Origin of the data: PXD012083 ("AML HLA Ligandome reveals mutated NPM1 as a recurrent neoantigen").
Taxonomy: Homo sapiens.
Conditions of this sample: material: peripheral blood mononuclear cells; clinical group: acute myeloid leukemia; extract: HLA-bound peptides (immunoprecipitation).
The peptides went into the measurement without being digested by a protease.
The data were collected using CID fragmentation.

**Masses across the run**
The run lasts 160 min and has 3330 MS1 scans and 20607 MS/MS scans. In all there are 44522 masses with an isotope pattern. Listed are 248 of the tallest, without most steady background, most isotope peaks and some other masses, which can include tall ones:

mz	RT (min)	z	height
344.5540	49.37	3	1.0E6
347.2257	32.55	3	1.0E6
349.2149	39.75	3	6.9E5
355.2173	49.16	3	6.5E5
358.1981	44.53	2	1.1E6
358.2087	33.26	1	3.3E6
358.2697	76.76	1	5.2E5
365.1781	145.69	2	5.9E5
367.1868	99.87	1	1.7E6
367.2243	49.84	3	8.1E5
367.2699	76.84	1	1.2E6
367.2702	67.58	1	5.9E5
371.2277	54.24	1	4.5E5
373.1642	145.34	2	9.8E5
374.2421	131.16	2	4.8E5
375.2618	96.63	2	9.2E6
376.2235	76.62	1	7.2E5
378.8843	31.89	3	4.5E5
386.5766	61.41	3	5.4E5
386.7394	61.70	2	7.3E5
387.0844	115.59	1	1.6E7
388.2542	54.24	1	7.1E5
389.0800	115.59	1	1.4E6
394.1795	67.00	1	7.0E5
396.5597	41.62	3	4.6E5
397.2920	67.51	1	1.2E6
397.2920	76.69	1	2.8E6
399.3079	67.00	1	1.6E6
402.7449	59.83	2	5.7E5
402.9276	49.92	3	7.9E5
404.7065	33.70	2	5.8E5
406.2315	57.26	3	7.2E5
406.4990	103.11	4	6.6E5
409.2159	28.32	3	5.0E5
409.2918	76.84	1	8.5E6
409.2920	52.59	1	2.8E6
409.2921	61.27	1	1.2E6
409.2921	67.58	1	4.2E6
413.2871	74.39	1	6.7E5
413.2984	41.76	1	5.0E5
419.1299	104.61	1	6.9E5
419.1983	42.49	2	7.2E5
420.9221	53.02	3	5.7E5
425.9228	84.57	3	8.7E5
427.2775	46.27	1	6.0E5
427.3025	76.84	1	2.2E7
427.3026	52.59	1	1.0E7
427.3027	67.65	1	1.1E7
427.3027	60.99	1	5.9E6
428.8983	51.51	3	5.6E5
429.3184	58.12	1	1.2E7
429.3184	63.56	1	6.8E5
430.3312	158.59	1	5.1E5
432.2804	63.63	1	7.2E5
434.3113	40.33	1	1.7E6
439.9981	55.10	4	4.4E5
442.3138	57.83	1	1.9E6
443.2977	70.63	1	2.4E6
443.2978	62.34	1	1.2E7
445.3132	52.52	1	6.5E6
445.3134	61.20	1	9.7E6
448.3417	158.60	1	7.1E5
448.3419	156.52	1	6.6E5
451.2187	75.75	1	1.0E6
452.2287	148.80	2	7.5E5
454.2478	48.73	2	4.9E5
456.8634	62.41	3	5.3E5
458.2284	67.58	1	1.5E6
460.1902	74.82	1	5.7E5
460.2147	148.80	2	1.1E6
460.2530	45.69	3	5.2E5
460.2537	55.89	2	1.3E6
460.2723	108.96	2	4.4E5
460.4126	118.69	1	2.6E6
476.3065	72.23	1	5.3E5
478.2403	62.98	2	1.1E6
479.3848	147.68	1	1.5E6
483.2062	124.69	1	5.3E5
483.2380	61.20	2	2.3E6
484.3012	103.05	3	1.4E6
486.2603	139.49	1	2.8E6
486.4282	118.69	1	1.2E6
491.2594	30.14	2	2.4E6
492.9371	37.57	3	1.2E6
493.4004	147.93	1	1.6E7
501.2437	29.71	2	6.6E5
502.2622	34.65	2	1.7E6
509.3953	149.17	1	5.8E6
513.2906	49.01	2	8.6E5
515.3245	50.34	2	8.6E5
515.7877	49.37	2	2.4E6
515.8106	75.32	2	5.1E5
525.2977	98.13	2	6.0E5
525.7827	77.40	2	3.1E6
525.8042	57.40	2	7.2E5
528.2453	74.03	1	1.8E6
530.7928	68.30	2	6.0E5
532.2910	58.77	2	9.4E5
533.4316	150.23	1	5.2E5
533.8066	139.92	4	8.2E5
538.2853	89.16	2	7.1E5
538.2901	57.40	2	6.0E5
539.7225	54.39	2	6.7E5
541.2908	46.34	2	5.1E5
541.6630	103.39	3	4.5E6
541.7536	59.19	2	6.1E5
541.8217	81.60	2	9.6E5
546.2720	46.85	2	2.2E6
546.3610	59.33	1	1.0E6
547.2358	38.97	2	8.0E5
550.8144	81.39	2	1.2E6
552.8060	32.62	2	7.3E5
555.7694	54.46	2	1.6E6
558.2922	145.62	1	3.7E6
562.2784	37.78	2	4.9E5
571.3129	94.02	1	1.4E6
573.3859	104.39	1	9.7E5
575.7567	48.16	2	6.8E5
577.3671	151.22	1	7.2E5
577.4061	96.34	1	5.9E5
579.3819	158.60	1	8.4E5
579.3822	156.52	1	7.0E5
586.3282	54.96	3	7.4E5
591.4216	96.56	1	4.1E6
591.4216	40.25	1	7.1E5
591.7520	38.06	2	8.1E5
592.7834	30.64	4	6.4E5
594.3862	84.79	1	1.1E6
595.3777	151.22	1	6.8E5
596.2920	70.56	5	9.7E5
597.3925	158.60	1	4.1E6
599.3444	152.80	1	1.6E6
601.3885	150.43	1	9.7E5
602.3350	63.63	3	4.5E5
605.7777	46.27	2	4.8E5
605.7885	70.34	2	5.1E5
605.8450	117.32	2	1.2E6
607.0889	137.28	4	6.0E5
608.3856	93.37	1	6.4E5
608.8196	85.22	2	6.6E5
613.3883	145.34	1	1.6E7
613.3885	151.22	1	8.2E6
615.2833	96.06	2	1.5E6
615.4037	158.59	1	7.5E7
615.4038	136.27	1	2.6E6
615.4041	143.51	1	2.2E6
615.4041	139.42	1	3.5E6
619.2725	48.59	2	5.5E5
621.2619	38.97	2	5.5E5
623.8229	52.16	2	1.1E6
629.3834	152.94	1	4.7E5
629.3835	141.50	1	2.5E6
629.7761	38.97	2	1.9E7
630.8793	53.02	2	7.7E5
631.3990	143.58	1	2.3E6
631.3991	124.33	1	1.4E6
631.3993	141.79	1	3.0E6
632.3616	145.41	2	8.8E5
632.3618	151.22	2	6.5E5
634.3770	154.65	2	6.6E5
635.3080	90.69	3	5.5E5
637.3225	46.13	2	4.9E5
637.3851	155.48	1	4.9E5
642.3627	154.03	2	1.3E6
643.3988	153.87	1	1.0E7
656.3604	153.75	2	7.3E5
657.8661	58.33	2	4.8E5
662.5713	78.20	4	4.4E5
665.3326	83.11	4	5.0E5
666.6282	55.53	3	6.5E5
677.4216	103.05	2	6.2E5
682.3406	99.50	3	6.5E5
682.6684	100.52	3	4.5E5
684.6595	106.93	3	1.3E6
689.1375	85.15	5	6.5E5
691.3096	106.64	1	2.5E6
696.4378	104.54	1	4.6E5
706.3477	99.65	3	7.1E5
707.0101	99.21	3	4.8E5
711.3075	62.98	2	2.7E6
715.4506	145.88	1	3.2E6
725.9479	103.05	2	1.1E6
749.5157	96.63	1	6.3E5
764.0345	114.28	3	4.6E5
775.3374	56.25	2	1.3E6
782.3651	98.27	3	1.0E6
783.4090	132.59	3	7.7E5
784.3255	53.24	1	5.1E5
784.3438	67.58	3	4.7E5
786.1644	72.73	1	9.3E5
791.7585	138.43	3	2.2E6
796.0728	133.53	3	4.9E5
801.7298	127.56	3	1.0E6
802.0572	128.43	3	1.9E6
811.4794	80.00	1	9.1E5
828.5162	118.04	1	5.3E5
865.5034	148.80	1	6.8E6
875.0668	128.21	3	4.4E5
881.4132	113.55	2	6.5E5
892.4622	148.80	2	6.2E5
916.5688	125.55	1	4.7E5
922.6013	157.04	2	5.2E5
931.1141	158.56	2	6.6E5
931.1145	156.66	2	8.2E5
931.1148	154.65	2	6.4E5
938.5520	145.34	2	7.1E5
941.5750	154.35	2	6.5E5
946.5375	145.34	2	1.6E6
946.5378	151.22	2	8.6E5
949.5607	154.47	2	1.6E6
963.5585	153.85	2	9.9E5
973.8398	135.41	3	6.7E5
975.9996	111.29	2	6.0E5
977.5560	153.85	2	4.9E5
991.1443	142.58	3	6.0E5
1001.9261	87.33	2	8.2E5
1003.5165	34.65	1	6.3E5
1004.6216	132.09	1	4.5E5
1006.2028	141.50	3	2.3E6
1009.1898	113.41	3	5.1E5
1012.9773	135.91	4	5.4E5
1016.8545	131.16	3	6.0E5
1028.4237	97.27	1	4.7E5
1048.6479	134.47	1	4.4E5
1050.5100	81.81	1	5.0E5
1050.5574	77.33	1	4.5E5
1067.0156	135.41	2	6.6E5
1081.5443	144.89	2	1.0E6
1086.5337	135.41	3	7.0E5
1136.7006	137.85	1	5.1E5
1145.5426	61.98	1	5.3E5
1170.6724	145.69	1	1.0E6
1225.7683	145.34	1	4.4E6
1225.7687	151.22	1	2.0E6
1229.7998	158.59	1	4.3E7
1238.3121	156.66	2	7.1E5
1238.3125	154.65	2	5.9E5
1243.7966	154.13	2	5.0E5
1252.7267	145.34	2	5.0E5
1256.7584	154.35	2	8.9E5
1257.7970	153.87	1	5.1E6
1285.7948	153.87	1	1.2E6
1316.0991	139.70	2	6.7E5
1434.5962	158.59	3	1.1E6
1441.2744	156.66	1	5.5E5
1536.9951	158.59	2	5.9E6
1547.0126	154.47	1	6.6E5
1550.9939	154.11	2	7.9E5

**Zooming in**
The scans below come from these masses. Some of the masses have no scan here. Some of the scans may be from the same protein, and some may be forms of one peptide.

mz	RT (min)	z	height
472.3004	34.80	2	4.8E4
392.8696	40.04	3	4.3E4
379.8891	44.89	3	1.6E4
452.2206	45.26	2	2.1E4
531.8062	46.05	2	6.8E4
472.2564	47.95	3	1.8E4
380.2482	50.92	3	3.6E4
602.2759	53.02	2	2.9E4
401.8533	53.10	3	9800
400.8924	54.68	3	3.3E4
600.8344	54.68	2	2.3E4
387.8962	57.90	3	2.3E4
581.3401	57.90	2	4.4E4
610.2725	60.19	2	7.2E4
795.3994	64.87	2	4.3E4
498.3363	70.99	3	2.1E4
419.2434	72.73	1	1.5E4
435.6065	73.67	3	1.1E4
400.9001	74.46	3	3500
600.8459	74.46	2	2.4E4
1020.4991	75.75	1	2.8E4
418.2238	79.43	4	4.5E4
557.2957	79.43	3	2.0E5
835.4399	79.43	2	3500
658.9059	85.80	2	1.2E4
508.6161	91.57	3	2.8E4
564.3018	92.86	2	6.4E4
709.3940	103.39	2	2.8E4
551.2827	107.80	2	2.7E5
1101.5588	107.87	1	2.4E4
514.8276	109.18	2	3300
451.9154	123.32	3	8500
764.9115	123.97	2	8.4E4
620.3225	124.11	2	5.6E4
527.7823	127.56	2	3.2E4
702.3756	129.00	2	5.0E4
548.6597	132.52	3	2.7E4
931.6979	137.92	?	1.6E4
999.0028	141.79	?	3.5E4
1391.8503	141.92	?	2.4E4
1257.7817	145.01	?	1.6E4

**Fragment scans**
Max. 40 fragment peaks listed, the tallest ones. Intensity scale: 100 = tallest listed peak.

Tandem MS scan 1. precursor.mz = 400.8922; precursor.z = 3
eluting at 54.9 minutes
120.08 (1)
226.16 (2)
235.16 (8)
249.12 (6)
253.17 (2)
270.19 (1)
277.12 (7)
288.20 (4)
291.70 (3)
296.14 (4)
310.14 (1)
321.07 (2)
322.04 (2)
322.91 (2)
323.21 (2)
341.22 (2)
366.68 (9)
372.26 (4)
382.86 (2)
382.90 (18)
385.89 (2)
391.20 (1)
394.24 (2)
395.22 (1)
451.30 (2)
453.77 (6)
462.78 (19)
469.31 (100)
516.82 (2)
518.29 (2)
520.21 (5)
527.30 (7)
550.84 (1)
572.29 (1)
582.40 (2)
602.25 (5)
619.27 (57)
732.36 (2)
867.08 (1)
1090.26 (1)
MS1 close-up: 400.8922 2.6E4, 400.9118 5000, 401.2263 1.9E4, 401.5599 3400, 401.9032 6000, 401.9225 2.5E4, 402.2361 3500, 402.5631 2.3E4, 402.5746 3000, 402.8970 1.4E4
Call: FEENVLPPKK (prob. 99%)
Source protein: Golgi-associated plant pathogenesis-related protein 1 (GLIPR2, Q9H4G4)
Peak identities:
120.08 immonium F
226.16 internal PK
235.16 y4^2
249.12 a2
277.12 b2
291.70 y5^2
323.21 internal PPK
372.26 y3
451.30 y4-H2O
453.77 y8-H2O^2
462.78 y8^2
469.31 y4
518.29 y9-H2O^2
520.21 b4
527.30 y9^2
582.40 y5
602.25 b5-NH3
619.27 b5
732.36 b6

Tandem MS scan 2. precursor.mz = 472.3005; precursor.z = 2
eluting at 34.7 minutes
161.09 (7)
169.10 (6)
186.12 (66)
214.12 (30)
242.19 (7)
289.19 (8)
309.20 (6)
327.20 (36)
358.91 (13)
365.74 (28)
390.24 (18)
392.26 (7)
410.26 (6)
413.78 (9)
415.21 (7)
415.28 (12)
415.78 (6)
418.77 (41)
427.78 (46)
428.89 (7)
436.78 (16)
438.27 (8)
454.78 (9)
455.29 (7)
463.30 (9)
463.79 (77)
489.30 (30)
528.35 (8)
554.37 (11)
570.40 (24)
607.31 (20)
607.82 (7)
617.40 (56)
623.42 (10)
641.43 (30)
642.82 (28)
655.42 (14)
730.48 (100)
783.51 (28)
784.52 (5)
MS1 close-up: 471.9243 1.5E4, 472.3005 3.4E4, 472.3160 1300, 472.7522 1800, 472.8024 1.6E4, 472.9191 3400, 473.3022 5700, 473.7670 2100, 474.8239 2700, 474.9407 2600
Call: NVLKVTKAA (prob. 99%)
Source protein: Small ribosomal subunit protein uS17 (RPS11, P62280)
Peak identities:
161.09 y2
186.12 a2
214.12 b2
242.19 internal LK
289.19 y3
327.20 b3
365.74 y7^2
390.24 y4
392.26 b7^2
415.28 y8^2
418.77 b8-H2O^2
427.78 b8^2
438.27 b4-NH3
463.30 p-H2O^2
463.79 p-NH3^2
489.30 y5
554.37 b5
617.40 y6
655.42 b6
730.48 y7
783.51 b7

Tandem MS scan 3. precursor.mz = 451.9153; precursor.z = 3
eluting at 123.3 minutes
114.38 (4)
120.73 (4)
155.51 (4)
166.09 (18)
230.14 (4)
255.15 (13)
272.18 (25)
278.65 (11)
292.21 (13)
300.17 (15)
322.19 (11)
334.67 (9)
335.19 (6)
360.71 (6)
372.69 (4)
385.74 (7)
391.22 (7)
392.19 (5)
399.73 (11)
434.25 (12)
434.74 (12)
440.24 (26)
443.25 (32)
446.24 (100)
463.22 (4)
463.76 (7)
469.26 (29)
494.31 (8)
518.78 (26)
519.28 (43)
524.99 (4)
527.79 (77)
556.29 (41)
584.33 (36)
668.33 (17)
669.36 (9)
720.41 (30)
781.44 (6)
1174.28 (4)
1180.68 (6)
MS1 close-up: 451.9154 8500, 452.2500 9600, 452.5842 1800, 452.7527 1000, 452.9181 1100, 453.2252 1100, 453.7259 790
Call: WLQEKLSFFR (prob. 99%)
Source protein: Glia maturation factor gamma (GMFG, O60234)
Peak identities:
272.18 a2
278.65 y4^2
300.17 b2
322.19 y2
334.67 b5-NH3^2
335.19 y5^2
391.22 b6-NH3^2
399.73 b6^2
434.25 b7-H2O^2
434.74 b7-NH3^2
443.25 b7^2
446.24 p-NH3^3
463.76 y7^2
469.26 y3
518.78 y8-H2O^2
519.28 y8-NH3^2
527.79 y8^2
556.29 y4
584.33 y9^2
668.33 b5-NH3
669.36 y5
781.44 b6-NH3

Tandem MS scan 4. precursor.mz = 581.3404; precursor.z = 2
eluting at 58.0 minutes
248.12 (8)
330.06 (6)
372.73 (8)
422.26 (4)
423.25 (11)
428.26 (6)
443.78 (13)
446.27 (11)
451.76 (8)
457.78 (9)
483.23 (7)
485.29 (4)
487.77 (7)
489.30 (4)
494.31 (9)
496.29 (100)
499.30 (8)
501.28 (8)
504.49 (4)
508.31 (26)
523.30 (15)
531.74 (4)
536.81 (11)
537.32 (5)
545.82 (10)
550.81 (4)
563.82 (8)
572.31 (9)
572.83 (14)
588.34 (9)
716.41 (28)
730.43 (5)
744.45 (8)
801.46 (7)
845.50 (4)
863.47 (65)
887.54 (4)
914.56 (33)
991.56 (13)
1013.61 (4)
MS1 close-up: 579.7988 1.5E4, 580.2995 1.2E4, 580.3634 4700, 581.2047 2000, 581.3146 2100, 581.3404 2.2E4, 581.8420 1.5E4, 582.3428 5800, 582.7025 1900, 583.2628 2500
Call: AVKFQRAITGA (prob. 99%)
Source protein: Large ribosomal subunit protein eL24 (RPL24, P83731)
Peak identities:
248.12 y3
428.26 b4-H2O
446.27 b4
457.78 b8^2
487.77 y9-NH3^2
496.29 y9^2
499.30 b9-H2O^2
508.31 b9^2
536.81 b10^2
545.82 y10^2
572.83 p-NH3^2
588.34 y6
716.41 y7
730.43 b6
801.46 b7
863.47 y8
914.56 b8
991.56 y9

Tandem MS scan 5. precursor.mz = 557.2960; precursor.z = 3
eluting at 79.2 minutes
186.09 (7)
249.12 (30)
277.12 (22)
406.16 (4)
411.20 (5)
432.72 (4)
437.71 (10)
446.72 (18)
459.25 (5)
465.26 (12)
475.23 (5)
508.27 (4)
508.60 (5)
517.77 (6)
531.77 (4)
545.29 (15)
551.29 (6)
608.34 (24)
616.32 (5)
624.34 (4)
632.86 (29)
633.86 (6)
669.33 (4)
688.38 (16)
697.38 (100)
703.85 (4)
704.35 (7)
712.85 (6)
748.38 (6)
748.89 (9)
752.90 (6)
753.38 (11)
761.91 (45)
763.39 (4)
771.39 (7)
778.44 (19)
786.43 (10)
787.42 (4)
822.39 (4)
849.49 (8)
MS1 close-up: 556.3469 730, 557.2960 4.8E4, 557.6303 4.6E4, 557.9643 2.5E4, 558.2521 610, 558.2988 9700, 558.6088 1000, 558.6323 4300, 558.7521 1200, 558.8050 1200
Call: FEEMRKAGIFQSVK (prob. 99%)
Source protein: Cytochrome c oxidase subunit 6C (COX6C, P09669)
Peak identities:
249.12 a2
277.12 b2
406.16 b3
411.20 b6^2
437.71 b7-H2O^2
446.72 b7^2
465.26 y12^3
475.23 b8^2
508.27 y13^3
508.60 y13^3+i
531.77 b9^2
545.29 internal EMRK
551.29 p-H2O^3
608.34 y5
624.34 y11-NH3^2
632.86 y11^2
669.33 b11^2
688.38 y12-H2O^2
697.38 y12^2
703.85 b12-H2O^2
712.85 b12^2
752.90 y13-H2O^2
753.38 b13-H2O^2
761.91 y13^2
778.44 y7
849.49 y8

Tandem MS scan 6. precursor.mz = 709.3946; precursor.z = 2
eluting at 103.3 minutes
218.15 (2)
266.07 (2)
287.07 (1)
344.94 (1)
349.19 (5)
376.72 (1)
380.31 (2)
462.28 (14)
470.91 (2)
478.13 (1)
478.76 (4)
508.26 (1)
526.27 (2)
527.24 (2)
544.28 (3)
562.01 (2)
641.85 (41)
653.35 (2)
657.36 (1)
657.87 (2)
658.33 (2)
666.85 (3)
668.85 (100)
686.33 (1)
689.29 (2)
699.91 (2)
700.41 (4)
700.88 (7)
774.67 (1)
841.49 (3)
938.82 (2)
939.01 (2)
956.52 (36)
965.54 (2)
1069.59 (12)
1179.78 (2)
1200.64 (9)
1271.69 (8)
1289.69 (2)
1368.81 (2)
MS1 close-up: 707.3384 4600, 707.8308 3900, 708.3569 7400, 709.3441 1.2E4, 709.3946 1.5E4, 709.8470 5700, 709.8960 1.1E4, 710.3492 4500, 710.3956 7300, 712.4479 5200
Call: RAITGASLADIMAK (prob. 90%)
Source protein: Large ribosomal subunit protein eL24 (RPL24, P83731)
Peak identities:
218.15 y2
349.19 y3
376.72 b8-H2O^2
462.28 y4
478.76 b10^2
657.36 b7
700.88 p-NH3^2
841.49 b9
956.52 b10
1069.59 b11
1200.64 b12
1271.69 b13

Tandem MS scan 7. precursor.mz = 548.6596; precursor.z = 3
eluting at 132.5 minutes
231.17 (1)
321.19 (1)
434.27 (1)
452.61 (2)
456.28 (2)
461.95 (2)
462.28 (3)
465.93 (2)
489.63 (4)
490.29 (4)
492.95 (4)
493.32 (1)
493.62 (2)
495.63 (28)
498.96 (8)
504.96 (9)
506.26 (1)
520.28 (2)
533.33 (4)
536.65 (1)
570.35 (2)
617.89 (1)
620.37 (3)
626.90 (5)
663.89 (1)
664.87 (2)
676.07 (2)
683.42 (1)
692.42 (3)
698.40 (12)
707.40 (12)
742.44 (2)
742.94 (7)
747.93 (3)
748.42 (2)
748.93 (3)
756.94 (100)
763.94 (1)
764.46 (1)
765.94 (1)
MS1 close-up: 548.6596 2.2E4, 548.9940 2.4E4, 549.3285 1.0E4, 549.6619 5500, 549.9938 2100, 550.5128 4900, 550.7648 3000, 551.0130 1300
Call: (+42.01)-SMLRLQKRLASSVL (prob. 90%)
Source protein: Large ribosomal subunit protein eL19 (RPL19, P84098)
Peak identities:
231.17 y2
620.37 b10^2
626.90 y11-H2O^2
663.89 b11^2
698.40 b12-H2O^2
707.40 b12^2
747.93 b13-H2O^2
748.42 b13-NH3^2
748.93 b13-NH3^2+i
756.94 b13^2

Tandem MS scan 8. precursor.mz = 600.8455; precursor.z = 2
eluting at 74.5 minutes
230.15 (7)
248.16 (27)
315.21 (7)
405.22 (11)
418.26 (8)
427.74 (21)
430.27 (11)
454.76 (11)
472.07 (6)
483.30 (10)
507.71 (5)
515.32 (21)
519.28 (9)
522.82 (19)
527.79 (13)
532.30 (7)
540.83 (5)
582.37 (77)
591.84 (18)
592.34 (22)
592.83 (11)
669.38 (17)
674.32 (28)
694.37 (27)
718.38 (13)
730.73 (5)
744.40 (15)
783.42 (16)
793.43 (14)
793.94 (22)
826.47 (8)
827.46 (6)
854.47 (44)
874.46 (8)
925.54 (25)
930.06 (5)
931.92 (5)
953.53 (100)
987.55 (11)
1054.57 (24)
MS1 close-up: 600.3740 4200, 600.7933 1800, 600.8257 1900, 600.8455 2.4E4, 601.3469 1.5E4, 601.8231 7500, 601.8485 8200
Call: GRIGVWNAVTK (prob. 99%)
Source protein: SH3KBP1-binding protein 1 (SHKBP1, Q8TBC3)
Peak identities:
230.15 y2-H2O
248.16 y2
418.26 y4
427.74 b8^2
483.30 b5
519.28 b10-NH3^2
527.79 b10^2
532.30 y5
591.84 p-H2O^2
592.34 p-NH3^2
669.38 b6
718.38 y6
783.42 b7
854.47 b8
874.46 y8
953.53 b9
987.55 y9
1054.57 b10

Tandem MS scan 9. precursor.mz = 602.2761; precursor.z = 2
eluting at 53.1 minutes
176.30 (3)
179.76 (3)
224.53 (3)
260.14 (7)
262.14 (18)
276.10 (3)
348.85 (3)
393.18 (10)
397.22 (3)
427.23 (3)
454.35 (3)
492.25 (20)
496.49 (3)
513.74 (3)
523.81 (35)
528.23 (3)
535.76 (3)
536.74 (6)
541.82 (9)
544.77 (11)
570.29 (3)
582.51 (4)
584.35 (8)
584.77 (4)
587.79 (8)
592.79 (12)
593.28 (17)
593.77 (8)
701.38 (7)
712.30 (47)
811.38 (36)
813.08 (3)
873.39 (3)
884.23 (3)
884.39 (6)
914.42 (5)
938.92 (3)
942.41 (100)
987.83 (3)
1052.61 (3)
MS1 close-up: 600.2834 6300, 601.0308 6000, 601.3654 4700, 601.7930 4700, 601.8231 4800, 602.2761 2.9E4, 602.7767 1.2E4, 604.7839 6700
Call: YRNYDVMKD (prob. 99%)
Source protein: Cytochrome c oxidase subunit 6C (COX6C, P09669)
Peak identities:
260.14 internal MK
262.14 y2
393.18 y3
492.25 y4
535.76 b8^2
593.28 p-H2O^2
593.77 p-NH3^2
712.30 b5
811.38 b6
884.39 y7
914.42 a7
942.41 b7

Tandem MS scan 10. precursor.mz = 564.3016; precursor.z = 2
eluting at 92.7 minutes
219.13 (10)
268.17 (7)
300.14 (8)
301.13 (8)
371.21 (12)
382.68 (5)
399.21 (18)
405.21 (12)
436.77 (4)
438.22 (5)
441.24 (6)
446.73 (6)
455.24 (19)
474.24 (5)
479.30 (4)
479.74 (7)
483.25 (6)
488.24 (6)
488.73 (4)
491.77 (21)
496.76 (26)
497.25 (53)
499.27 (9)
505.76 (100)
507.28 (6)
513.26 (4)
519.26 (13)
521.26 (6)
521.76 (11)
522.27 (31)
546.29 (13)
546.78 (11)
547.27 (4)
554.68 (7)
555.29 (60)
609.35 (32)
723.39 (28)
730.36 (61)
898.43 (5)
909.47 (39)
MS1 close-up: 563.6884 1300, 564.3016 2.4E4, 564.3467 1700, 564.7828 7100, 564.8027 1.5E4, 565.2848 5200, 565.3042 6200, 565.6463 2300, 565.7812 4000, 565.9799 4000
Call: NPRQINWTV (prob. 99%)
Source protein: Large ribosomal subunit protein eL24 (RPL24, P83731)
Peak identities:
219.13 y2
301.13 internal NW
405.21 y3
446.73 b7-NH3^2
455.24 b7^2
496.76 b8-H2O^2
497.25 b8-NH3^2
505.76 b8^2
507.28 y8^2
519.26 y4
555.29 p-H2O^2
609.35 b5
723.39 b6
909.47 b7

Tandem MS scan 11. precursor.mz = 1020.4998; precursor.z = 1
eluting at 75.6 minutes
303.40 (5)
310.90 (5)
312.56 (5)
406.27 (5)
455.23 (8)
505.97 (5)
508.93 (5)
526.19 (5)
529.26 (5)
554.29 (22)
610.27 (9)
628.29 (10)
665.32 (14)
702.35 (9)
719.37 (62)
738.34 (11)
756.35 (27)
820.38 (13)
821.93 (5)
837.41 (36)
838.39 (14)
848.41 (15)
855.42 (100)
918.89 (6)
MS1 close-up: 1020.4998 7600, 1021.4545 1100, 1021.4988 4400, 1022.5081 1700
Call: TAEPTQQVF (prob. 99%)
Source protein: Serine protease 57 (PRSS57, Q6UWY2)
Peak identities:
455.23 internal PTQQ
554.29 internal PTQQV
628.29 b6
702.35 y6-NH3
719.37 y6
738.34 b7-H2O
756.35 b7
837.41 b8-H2O
838.39 b8-NH3
848.41 y7
855.42 b8

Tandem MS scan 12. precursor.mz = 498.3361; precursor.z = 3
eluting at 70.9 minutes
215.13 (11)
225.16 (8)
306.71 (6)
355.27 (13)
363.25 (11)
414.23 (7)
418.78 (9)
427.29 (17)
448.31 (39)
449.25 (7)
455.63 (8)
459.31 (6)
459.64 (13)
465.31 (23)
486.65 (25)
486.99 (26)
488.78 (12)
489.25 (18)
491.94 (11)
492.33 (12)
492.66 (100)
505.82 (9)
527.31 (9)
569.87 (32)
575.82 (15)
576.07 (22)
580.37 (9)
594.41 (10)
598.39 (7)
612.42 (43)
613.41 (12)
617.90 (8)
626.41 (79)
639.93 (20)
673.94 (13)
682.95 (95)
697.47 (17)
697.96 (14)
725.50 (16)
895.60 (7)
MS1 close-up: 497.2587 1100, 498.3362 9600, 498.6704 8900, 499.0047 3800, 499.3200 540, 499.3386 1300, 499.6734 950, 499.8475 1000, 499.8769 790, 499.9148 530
Call: KLIKDGLIIRKPV (prob. 99%)
Source protein: Large ribosomal subunit protein eL19 (RPL19, P84098)
Peak identities:
215.13 y2
225.16 b2-NH3
306.71 y5^2
355.27 b3
363.25 y6^2
414.23 internal IKDG
448.31 y8^2
455.63 y12^3
492.33 p-H2O^3
492.66 p-NH3^3
505.82 y9^2
569.87 y10^2
580.37 b5-H2O
598.39 b5
612.42 y5
617.90 y11-NH3^2
626.41 y11^2
639.93 b11^2
673.94 y12-H2O^2
682.95 y12^2
725.50 y6
895.60 y8

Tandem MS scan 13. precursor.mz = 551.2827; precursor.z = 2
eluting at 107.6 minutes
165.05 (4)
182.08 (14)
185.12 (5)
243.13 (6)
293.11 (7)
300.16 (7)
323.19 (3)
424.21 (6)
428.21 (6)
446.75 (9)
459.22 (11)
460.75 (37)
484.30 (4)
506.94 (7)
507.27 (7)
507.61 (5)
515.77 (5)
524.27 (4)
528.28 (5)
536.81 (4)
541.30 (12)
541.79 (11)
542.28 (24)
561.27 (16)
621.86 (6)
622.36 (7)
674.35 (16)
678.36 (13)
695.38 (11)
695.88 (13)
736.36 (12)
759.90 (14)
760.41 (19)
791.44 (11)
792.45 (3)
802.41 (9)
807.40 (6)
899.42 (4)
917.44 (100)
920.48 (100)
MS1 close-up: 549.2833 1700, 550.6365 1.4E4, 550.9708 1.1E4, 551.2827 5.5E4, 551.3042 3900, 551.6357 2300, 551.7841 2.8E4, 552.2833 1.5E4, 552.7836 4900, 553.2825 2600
Call: AIDQLHLEY (prob. 99%)
Source protein: Alpha-actinin-4 (ACTN4, O43707)
Peak identities:
243.13 internal LE
293.11 y2-H2O
300.16 b3
424.21 y3
428.21 b4
459.22 y7^2
460.75 b8^2
515.77 y8^2
524.27 b5-NH3
541.30 b5
542.28 p-H2O^2
561.27 y4
674.35 y5
678.36 b6
791.44 b7
802.41 y6
899.42 y7-H2O
917.44 y7
920.48 b8

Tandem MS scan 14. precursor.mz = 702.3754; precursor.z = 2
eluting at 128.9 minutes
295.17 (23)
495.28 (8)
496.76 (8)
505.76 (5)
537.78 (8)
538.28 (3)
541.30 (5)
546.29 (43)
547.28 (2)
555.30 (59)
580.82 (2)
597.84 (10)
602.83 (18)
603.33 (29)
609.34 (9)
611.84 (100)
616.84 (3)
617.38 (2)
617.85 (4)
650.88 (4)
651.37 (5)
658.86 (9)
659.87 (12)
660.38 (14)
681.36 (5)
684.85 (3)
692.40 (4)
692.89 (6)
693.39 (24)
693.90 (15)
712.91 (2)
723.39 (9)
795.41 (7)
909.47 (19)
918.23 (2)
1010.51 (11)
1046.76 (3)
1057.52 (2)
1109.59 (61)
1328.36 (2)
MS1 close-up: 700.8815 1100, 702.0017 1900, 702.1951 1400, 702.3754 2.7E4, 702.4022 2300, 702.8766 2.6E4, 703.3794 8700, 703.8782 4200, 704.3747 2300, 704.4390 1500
Against scan 10, this peptide measures about 276.15 Da heavier. Shared peaks include scan 10's b5, b6, b7 and b8^2. Shifted by that mass: scan 10's y2 to 495.28 (y4 here), y3 to 681.36 (y5 here).
Call: NPRQINWTVLY (prob. 99%)
Source protein: Large ribosomal subunit protein eL24 (RPL24, P83731)
Peak identities:
295.17 y2
495.28 y4
496.76 b8-H2O^2
505.76 b8^2
546.29 b9-H2O^2
555.30 b9^2
602.83 b10-H2O^2
603.33 b10-NH3^2
609.34 b5
611.84 b10^2
681.36 y5
723.39 b6
909.47 b7
1010.51 b8
1109.59 b9

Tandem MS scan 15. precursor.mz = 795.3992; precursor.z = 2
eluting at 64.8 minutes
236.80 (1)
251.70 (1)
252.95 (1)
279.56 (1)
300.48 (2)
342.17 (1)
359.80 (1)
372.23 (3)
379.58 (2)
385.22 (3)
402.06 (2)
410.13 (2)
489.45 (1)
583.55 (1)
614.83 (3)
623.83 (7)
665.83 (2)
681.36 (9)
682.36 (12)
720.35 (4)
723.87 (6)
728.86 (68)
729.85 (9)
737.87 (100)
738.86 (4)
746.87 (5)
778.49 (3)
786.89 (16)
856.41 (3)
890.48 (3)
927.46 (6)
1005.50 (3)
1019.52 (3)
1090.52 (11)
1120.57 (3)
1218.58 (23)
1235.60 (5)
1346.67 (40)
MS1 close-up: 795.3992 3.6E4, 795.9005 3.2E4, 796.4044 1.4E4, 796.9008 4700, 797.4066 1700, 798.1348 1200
Call: (+42.01)-ADIQTERAYQKQP (prob. 99%)
Source protein: Small ribosomal subunit protein uS17 (RPS11, P62280)
Peak identities:
342.17 b3
372.23 y3
385.22 internal QKQ
681.36 y11^2
728.86 b12-H2O^2
737.87 b12^2
786.89 p-NH3^2
856.41 b7
890.48 y7
927.46 b8
1019.52 y8
1090.52 b9
1120.57 y9
1218.58 b10
1346.67 b11

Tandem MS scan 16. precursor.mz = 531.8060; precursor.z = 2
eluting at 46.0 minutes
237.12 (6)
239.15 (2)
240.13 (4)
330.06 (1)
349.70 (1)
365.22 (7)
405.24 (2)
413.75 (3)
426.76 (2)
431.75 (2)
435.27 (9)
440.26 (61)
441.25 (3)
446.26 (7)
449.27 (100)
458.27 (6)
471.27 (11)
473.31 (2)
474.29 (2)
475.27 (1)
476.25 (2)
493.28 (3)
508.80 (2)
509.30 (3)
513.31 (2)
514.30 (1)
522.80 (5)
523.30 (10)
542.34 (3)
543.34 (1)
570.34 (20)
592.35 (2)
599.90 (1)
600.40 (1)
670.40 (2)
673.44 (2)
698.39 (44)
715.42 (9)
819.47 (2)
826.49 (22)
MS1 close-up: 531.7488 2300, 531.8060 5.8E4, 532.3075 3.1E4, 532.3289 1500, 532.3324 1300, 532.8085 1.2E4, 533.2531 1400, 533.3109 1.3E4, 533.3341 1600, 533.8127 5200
Call: SRVQVQKAF (prob. 99%)
Source protein: Apolipoprotein L6 (APOL6, Q9BWW8)
Peak identities:
237.12 y2
349.70 b6^2
365.22 y3
405.24 b7-NH3^2
413.75 b7^2
440.26 b8-H2O^2
449.27 b8^2
471.27 b4
475.27 y4-H2O
476.25 y4-NH3
493.28 y4
522.80 p-H2O^2
523.30 p-NH3^2
542.34 a5
570.34 b5
592.35 y5
670.40 a6
698.39 b6
819.47 y7
826.49 b7

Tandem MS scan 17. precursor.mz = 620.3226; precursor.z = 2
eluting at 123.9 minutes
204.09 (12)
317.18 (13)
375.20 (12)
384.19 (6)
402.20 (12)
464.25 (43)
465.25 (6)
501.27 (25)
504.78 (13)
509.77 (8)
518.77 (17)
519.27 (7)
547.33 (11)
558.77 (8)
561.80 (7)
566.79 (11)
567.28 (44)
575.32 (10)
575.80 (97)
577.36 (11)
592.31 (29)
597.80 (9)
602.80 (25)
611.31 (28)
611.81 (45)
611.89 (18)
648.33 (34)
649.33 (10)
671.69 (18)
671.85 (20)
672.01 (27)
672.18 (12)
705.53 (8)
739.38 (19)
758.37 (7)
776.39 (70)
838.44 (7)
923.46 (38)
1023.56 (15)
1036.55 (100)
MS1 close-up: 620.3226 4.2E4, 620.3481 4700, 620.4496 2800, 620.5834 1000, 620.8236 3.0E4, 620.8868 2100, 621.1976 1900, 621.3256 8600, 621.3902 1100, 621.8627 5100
Call: TDGKVFQFLNA (prob. 99%)
Source protein: Large ribosomal subunit protein eL24 (RPL24, P83731)
Peak identities:
317.18 y3
375.20 internal VFQ
384.19 b4-H2O
402.20 b4
464.25 y4
501.27 b5
509.77 b9-H2O^2
518.77 b9^2
566.79 b10-H2O^2
567.28 b10-NH3^2
575.80 b10^2
592.31 y5
611.31 p-H2O^2
611.81 p-NH3^2
648.33 b6
739.38 y6
776.39 b7
838.44 y7
923.46 b8
1023.56 y9
1036.55 b9

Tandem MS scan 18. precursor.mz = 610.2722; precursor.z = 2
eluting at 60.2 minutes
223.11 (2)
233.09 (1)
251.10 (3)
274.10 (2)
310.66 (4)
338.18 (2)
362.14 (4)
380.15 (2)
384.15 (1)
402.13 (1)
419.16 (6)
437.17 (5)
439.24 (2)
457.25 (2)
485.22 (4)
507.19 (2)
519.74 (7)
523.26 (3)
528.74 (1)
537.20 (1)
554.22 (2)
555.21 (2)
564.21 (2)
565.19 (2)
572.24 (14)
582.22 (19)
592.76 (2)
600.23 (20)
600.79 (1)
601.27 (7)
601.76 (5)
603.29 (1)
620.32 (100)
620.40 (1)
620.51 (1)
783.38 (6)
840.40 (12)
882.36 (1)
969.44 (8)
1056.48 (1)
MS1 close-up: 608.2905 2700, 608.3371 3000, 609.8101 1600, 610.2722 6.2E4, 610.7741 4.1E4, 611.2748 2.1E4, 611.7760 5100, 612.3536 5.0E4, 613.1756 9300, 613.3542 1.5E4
Call: YSEGYPGQRY (prob. 99%)
Source protein: Serine hydroxymethyltransferase, cytosolic (SHMT1, P34896)
Peak identities:
223.11 a2
233.09 b2-H2O
251.10 b2
274.10 internal SEG
310.66 y5^2
338.18 y2
362.14 b3-H2O
380.15 b3
419.16 b4-H2O
437.17 b4
439.24 internal PGQR
485.22 y8^2
519.74 b9^2
523.26 y4
528.74 y9^2
572.24 a5
582.22 b5-H2O
600.23 b5
601.27 p-H2O^2
601.76 p-NH3^2
603.29 y5-NH3
620.32 y5
783.38 y6
840.40 y7
882.36 b8
969.44 y8
1056.48 y9

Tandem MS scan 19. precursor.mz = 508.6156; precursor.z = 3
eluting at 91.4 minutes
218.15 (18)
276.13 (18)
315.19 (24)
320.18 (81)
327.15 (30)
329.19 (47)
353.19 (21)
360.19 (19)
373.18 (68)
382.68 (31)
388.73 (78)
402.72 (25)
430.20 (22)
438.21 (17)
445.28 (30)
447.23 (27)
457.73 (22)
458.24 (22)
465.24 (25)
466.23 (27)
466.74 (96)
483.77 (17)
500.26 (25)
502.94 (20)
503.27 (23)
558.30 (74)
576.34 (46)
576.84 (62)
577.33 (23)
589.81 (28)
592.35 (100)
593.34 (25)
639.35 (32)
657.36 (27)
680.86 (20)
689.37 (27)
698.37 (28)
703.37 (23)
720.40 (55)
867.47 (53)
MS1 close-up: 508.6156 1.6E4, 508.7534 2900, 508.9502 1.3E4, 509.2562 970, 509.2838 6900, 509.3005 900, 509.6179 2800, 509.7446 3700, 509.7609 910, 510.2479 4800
Call: RTDGKVFQFLNAK (prob. 99%)
Source protein: Large ribosomal subunit protein eL24 (RPL24, P83731)
Peak identities:
218.15 y2
276.13 internal FQ
320.18 b6-H2O^2
329.19 b6^2
373.18 b3
402.72 b7^2
430.20 b4
445.28 y4
458.24 b8-NH3^2
483.77 y8^2
502.94 p-NH3^3
558.30 b5
576.34 y10^2
576.84 y10^2+i
592.35 y5
639.35 b6-H2O
657.36 b6
680.86 b12-NH3^2
689.37 b12^2
703.37 y6-NH3
720.40 y6
867.47 y7

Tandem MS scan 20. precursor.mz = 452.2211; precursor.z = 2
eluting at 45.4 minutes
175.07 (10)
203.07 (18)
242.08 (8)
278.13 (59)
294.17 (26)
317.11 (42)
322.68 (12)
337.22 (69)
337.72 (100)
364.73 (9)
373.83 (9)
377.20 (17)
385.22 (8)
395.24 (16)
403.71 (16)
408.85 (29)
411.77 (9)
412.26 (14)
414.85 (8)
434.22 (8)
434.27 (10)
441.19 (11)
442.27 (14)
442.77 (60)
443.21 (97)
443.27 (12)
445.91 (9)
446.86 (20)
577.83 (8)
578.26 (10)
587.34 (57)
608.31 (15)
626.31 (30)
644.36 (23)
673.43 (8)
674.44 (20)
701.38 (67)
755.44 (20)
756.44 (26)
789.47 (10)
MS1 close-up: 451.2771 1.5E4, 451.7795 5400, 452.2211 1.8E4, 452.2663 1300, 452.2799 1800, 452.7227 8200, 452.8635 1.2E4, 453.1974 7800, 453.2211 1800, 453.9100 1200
Call: DSGGPLVCR (prob. 99%)
Source protein: Serine protease 57 (PRSS57, Q6UWY2) (or a close relative)
Peak identities:
175.07 a2
203.07 b2
242.08 b3-H2O
278.13 y2
294.17 y5^2
317.11 b4
322.68 y6^2
377.20 y3
443.21 p-H2O^2
587.34 y5
626.31 b7
644.36 y6
701.38 y7

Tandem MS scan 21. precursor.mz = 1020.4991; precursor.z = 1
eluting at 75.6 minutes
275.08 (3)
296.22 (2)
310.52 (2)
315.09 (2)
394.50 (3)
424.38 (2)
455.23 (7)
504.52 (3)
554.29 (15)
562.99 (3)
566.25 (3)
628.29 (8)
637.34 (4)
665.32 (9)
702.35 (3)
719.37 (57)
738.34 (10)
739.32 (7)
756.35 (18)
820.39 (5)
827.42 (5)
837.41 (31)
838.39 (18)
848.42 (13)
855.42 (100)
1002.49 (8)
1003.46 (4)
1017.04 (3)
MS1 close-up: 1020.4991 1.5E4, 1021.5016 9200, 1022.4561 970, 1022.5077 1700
The same precursor as scan 11 and at about the same time. Shared peaks include scan 11's b6, b7, b8, y6 and y7.
Call: TAEPTQQVF (prob. 99%)
Source protein: Serine protease 57 (PRSS57, Q6UWY2)
Peak identities:
455.23 internal PTQQ
554.29 internal PTQQV
628.29 b6
702.35 y6-NH3
719.37 y6
738.34 b7-H2O
739.32 b7-NH3
756.35 b7
837.41 b8-H2O
838.39 b8-NH3
848.42 y7
855.42 b8
1002.49 p-H2O

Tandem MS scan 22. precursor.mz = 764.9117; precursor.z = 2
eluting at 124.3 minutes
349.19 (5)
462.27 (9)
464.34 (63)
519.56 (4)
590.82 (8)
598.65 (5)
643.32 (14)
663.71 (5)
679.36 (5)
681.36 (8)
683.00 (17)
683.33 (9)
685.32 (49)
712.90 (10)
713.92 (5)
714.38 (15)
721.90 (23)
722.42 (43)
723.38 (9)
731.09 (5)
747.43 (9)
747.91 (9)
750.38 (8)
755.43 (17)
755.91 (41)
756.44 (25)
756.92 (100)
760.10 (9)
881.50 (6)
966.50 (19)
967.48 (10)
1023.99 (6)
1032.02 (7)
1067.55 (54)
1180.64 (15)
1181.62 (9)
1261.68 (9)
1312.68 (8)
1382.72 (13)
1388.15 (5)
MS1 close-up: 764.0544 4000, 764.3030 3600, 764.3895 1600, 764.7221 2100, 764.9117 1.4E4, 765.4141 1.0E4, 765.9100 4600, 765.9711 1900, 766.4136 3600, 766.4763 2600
Against scan 6, this peptide measures about 111.03 Da heavier. The peaks in common include that scan's y3 and y4. Moved by the same mass: that scan's b10 to 1067.55 (b11 here), b11 to 1180.64 (b12 here), b13 to 1382.72 (b14 here).
Call: (-17.03)-QRAITGASLADIMAK (prob. 90%)
Source protein: Large ribosomal subunit protein eL24 (RPL24, P83731)
Peak identities:
349.19 y3
462.27 y4
590.82 b12^2
681.36 b7
683.33 b14-NH3^2
750.38 b8-H2O
755.91 p-H2O^2
1067.55 b11
1180.64 b12
1261.68 y13
1382.72 b14

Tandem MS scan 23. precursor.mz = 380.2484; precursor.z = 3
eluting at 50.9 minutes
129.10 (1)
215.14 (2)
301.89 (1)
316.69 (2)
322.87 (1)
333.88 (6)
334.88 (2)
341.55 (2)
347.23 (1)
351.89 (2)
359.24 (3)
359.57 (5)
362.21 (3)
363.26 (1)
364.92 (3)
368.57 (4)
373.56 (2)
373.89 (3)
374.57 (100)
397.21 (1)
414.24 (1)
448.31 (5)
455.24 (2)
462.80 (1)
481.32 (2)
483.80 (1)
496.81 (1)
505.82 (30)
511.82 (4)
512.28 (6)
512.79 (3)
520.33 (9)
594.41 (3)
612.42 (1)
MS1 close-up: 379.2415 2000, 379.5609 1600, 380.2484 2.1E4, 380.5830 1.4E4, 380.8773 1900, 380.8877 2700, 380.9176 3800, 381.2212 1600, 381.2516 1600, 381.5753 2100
Relative to scan 12, this peptide measures about 354.26 Da lighter. Shared peaks include that scan's y2, y5, y6^2, y8^2 and y9^2. Moved by the same mass, divided by the ion's charge: that scan's b11^2 to 462.80 (b8^2 here).
Call: KDGLIIRKPV (prob. 99%)
Source protein: Large ribosomal subunit protein eL19 (RPL19, P84098)
Peak identities:
215.14 y2
363.26 y6^2
374.57 p-NH3^3
397.21 b4-NH3
414.24 b4
448.31 y8^2
462.80 b8^2
481.32 y4-H2O
496.81 y9-H2O^2
505.82 y9^2
612.42 y5

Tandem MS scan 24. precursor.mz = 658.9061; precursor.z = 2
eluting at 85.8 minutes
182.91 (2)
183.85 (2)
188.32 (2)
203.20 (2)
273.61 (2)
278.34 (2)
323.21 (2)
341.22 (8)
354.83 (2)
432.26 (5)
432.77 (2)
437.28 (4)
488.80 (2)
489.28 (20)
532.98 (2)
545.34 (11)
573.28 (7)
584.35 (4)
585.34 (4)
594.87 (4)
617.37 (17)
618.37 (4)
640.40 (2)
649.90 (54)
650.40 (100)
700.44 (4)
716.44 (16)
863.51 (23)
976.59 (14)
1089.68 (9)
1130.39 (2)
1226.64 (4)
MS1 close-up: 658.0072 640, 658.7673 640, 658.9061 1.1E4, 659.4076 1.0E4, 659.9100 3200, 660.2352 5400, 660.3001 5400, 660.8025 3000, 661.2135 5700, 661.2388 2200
Call: QVIIFVKSVQR (prob. 99%)
Source protein: ATP-dependent RNA helicase DDX39A (DDX39A, O00148)
Peak identities:
323.21 b3-H2O
341.22 b3
432.26 y7^2
437.28 b4-NH3
488.80 y8^2
489.28 y4
545.34 y9^2
584.35 b5-NH3
594.87 y10^2
617.37 y5
649.90 p-H2O^2
650.40 p-NH3^2
700.44 b6
716.44 y6
863.51 y7
976.59 y8
1089.68 y9

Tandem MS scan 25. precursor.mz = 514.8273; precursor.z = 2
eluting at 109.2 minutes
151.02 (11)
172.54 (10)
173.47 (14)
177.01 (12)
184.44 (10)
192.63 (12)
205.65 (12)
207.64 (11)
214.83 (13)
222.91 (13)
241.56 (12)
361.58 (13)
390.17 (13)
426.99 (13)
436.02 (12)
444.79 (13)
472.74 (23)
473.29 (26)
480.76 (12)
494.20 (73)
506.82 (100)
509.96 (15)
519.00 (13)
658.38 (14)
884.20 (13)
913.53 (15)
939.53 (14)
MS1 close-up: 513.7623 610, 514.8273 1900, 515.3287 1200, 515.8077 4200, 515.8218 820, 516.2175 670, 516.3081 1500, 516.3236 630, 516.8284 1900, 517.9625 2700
Call: no confident match

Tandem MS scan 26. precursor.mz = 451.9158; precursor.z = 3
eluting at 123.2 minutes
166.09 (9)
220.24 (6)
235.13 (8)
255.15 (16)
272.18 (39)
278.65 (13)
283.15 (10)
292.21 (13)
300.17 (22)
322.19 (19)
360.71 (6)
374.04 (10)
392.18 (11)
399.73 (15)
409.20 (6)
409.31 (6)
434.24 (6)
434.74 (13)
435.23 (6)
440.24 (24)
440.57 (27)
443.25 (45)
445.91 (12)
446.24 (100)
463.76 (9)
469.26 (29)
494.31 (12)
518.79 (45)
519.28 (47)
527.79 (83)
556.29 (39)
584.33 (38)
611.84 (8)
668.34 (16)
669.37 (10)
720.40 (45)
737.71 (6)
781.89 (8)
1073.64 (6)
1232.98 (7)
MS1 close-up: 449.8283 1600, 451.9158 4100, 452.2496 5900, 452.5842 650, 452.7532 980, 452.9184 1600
The same precursor as scan 3 and at about the same time. The peaks in common include scan 3's y2, y3, y4, y4^2, y5, y7^2, y8^2 and y9^2.
Call: WLQEKLSFFR (prob. 99%)
Source protein: Glia maturation factor gamma (GMFG, O60234)
Peak identities:
235.13 y3^2
272.18 a2
278.65 y4^2
300.17 b2
322.19 y2
399.73 b6^2
434.24 b7-H2O^2
434.74 b7-NH3^2
443.25 b7^2
445.91 p-H2O^3
446.24 p-NH3^3
463.76 y7^2
469.26 y3
518.79 y8-H2O^2
519.28 y8-NH3^2
527.79 y8^2
556.29 y4
584.33 y9^2
668.34 b5-NH3
669.37 y5

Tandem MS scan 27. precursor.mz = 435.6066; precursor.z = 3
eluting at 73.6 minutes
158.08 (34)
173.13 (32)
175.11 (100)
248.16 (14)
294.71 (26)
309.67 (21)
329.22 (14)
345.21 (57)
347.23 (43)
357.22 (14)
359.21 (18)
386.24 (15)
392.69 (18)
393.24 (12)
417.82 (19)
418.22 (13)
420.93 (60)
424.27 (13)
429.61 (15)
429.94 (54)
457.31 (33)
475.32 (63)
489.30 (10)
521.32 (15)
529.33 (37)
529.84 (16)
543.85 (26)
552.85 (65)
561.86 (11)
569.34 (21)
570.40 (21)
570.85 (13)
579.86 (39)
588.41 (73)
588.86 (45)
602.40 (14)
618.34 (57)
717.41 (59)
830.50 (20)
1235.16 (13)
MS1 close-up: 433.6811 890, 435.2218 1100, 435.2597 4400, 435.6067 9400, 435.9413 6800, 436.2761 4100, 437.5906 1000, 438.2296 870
Call: TVRFNVLKVTK (prob. 99%)
Source protein: Small ribosomal subunit protein uS17 (RPS11, P62280)
Peak identities:
173.13 a2
248.16 y2
294.71 y5^2
309.67 b5^2
329.22 y3-H2O
347.23 y3
357.22 b3
359.21 b6^2
418.22 internal RFN
429.61 p-H2O^3
429.94 p-NH3^3
457.31 y4-H2O
475.32 y4
529.33 b9^2
543.85 y9-H2O^2
552.85 y9^2
570.40 y5-H2O
570.85 b10-H2O^2
579.86 b10^2
588.41 y5
618.34 b5
717.41 b6
830.50 b7

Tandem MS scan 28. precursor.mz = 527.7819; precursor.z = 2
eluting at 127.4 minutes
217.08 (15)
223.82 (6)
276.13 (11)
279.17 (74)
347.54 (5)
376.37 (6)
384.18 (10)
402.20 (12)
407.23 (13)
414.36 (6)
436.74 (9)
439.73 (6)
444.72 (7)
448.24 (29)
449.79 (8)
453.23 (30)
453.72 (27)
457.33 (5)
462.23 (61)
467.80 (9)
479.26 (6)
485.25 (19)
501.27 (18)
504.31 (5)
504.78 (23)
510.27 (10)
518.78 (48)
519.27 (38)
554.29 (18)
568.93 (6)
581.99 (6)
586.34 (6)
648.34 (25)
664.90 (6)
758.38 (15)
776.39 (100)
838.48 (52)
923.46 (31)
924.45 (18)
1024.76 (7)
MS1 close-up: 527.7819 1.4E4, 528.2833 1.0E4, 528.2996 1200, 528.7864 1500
Compared with scan 17, this peptide measures about 185.08 Da lighter. Shared peaks include scan 17's b4, b5, b6, b7 and b8. Shifted by that mass: scan 17's y4 to 279.17 (y2 here), y5 to 407.23 (y3 here), y6 to 554.29 (y4 here), y9 to 838.48 (y7 here).
Call: TDGKVFQFL (prob. 99%)
Source protein: Large ribosomal subunit protein eL24 (RPL24, P83731)
Peak identities:
217.08 b2
276.13 internal FQ
279.17 y2
384.18 b4-H2O
402.20 b4
407.23 y3
453.23 b8-H2O^2
453.72 b8-NH3^2
462.23 b8^2
501.27 b5
518.78 p-H2O^2
519.27 p-NH3^2
554.29 y4
648.34 b6
758.38 b7-H2O
776.39 b7
838.48 y7
923.46 b8

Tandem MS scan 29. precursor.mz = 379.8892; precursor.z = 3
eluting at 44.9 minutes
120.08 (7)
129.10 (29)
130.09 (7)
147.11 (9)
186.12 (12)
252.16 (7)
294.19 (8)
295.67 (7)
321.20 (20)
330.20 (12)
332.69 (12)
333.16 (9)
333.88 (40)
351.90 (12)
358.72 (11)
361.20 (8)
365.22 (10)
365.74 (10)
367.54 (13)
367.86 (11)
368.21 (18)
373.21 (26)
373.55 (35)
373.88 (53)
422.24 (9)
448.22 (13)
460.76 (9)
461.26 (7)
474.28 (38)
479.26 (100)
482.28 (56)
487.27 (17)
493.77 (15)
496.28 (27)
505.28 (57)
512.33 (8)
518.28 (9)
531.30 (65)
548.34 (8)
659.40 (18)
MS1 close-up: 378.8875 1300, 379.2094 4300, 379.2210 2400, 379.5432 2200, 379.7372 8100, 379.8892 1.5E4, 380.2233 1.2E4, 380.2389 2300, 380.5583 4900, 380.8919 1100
Call: GRFLGKGGFAK (prob. 99%)
Source protein: Serine/threonine-protein kinase PLK1 (PLK1, P53350)
Peak identities:
120.08 immonium F
129.10 y1-H2O
130.09 y1-NH3
147.11 y1
186.12 internal GK
295.67 y6-NH3^2
321.20 b6-H2O^2
330.20 b6^2
332.69 y7^2
333.16 internal GGFA
358.72 b7^2
361.20 b3
365.22 y3
373.88 p-H2O^3
422.24 y4
460.76 b9^2
474.28 b4
479.26 y5
487.27 b10-H2O^2
496.28 b10^2
531.30 b5
659.40 b6

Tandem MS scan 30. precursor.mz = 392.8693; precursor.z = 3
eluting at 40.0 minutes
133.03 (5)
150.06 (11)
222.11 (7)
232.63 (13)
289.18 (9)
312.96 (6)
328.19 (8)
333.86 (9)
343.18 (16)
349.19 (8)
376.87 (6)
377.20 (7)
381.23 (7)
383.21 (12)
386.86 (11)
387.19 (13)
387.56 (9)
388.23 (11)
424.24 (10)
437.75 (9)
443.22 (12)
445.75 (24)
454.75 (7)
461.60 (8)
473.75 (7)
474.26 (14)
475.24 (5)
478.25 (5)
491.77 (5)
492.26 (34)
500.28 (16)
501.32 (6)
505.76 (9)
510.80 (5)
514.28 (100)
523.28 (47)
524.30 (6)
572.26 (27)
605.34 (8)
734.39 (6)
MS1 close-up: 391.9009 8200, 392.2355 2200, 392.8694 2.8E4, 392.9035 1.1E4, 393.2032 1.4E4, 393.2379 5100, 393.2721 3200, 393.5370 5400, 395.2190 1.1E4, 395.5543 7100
Call: ARTYLERHM (prob. 99%)
Source protein: Proteasome subunit alpha type-1 (PSMA1, P25786)
Peak identities:
150.06 y1
222.11 y3^2
386.86 p-H2O^3
387.19 p-NH3^3
443.22 y3
445.75 b7^2
492.26 b4
505.76 b8-NH3^2
514.28 b8^2
572.26 y4
605.34 b5
734.39 b6

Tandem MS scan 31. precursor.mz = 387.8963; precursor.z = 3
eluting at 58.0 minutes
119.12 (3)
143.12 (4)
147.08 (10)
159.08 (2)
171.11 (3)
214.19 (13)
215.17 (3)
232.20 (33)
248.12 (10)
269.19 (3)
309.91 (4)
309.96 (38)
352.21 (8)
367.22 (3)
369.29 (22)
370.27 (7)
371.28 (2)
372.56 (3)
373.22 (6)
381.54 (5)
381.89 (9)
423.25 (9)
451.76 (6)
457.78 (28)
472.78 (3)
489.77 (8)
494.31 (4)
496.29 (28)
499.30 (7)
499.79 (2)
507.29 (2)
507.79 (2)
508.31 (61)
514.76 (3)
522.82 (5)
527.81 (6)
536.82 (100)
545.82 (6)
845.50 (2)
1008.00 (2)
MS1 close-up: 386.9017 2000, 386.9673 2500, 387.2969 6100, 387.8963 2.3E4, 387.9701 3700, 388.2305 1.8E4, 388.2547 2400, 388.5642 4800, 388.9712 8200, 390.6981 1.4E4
Same neutral mass as scan 4, in a different charge state and at about the same time. Shared peaks include that scan's b8^2, b9^2, b10^2, y3, y9^2 and y10^2.
Call: AVKFQRAITGA (prob. 99%)
Source protein: Large ribosomal subunit protein eL24 (RPL24, P83731)
Peak identities:
143.12 a2
147.08 y2
159.08 internal TG
171.11 b2
248.12 y3
381.89 p-H2O^3
457.78 b8^2
496.29 y9^2
499.30 b9-H2O^2
499.79 b9-NH3^2
508.31 b9^2
527.81 b10-H2O^2
536.82 b10^2
545.82 y10^2

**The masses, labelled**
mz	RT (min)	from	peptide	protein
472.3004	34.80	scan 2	NVLKVTKAA	RPS11
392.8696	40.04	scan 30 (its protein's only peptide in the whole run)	ARTYLERHM	PSMA1 (rests on one peptide)
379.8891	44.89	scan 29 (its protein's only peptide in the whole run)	GRFLGKGGFAK	PLK1 (rests on one peptide)
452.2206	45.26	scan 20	DSGGPLVCR	PRSS57 (or a close relative)
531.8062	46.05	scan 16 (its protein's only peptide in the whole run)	SRVQVQKAF	APOL6 (rests on one peptide)
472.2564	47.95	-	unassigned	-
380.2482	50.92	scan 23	KDGLIIRKPV	RPL19
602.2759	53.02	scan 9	YRNYDVMKD	COX6C
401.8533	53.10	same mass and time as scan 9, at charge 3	YRNYDVMKD	COX6C
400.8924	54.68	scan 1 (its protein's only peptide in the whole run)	FEENVLPPKK	GLIPR2 (rests on one peptide)
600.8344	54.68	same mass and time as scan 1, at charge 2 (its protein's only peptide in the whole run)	FEENVLPPKK	GLIPR2 (rests on one peptide)
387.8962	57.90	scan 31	AVKFQRAITGA	RPL24
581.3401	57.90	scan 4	AVKFQRAITGA	RPL24
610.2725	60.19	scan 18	YSEGYPGQRY	SHMT1
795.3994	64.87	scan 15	(+42.01)-ADIQTERAYQKQP	RPS11
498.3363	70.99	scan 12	KLIKDGLIIRKPV	RPL19
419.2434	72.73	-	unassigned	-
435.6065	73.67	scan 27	TVRFNVLKVTK	RPS11
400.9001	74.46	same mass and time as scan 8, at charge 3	GRIGVWNAVTK	SHKBP1
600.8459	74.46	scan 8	GRIGVWNAVTK	SHKBP1
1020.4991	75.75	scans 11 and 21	TAEPTQQVF	PRSS57
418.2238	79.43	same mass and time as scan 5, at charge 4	FEEMRKAGIFQSVK	COX6C
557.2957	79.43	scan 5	FEEMRKAGIFQSVK	COX6C
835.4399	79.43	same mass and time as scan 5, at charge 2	FEEMRKAGIFQSVK	COX6C
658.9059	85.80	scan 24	QVIIFVKSVQR	DDX39A
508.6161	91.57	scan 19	RTDGKVFQFLNAK	RPL24
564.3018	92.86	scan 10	NPRQINWTV	RPL24
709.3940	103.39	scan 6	RAITGASLADIMAK	RPL24
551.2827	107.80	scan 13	AIDQLHLEY	ACTN4
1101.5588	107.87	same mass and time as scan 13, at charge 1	AIDQLHLEY	ACTN4
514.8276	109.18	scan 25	unassigned	-
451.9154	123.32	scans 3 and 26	WLQEKLSFFR	GMFG
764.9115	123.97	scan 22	(-17.03)-QRAITGASLADIMAK	RPL24
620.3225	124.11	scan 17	TDGKVFQFLNA	RPL24
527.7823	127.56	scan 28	TDGKVFQFL	RPL24
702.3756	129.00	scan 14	NPRQINWTVLY	RPL24
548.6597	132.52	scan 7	(+42.01)-SMLRLQKRLASSVL	RPL19
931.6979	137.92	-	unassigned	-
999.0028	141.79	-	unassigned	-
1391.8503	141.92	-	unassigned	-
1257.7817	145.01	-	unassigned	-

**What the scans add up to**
- Scans 2, 15 and 27: 3 peptides of Small ribosomal subunit protein uS17 (RPS11, P62280). These scans cover residues 2-14 and 137-149 of its 158 residues.
- Scans 4, 6, 10, 14, 17, 19, 22, 28 and 31: 8 peptides of Large ribosomal subunit protein eL24 (RPL24, P83731). These scans cover residues 23-35, 45-55 and 75-93 of its 157 residues.
- Scans 5 and 9: 2 peptides of Cytochrome c oxidase subunit 6C (COX6C, P09669). These scans cover residues 53-75 of its 75 residues.
- Scans 7, 12 and 23: 3 peptides of Large ribosomal subunit protein eL19 (RPL19, P84098). These scans cover residues 2-15 and 43-55 of its 196 residues.
- Scans 11, 20 and 21: 2 peptides of Serine protease 57 (PRSS57, Q6UWY2). These scans cover residues 95-103 and 217-225 of its 283 residues. 1 of the peptides could also come from a close relative.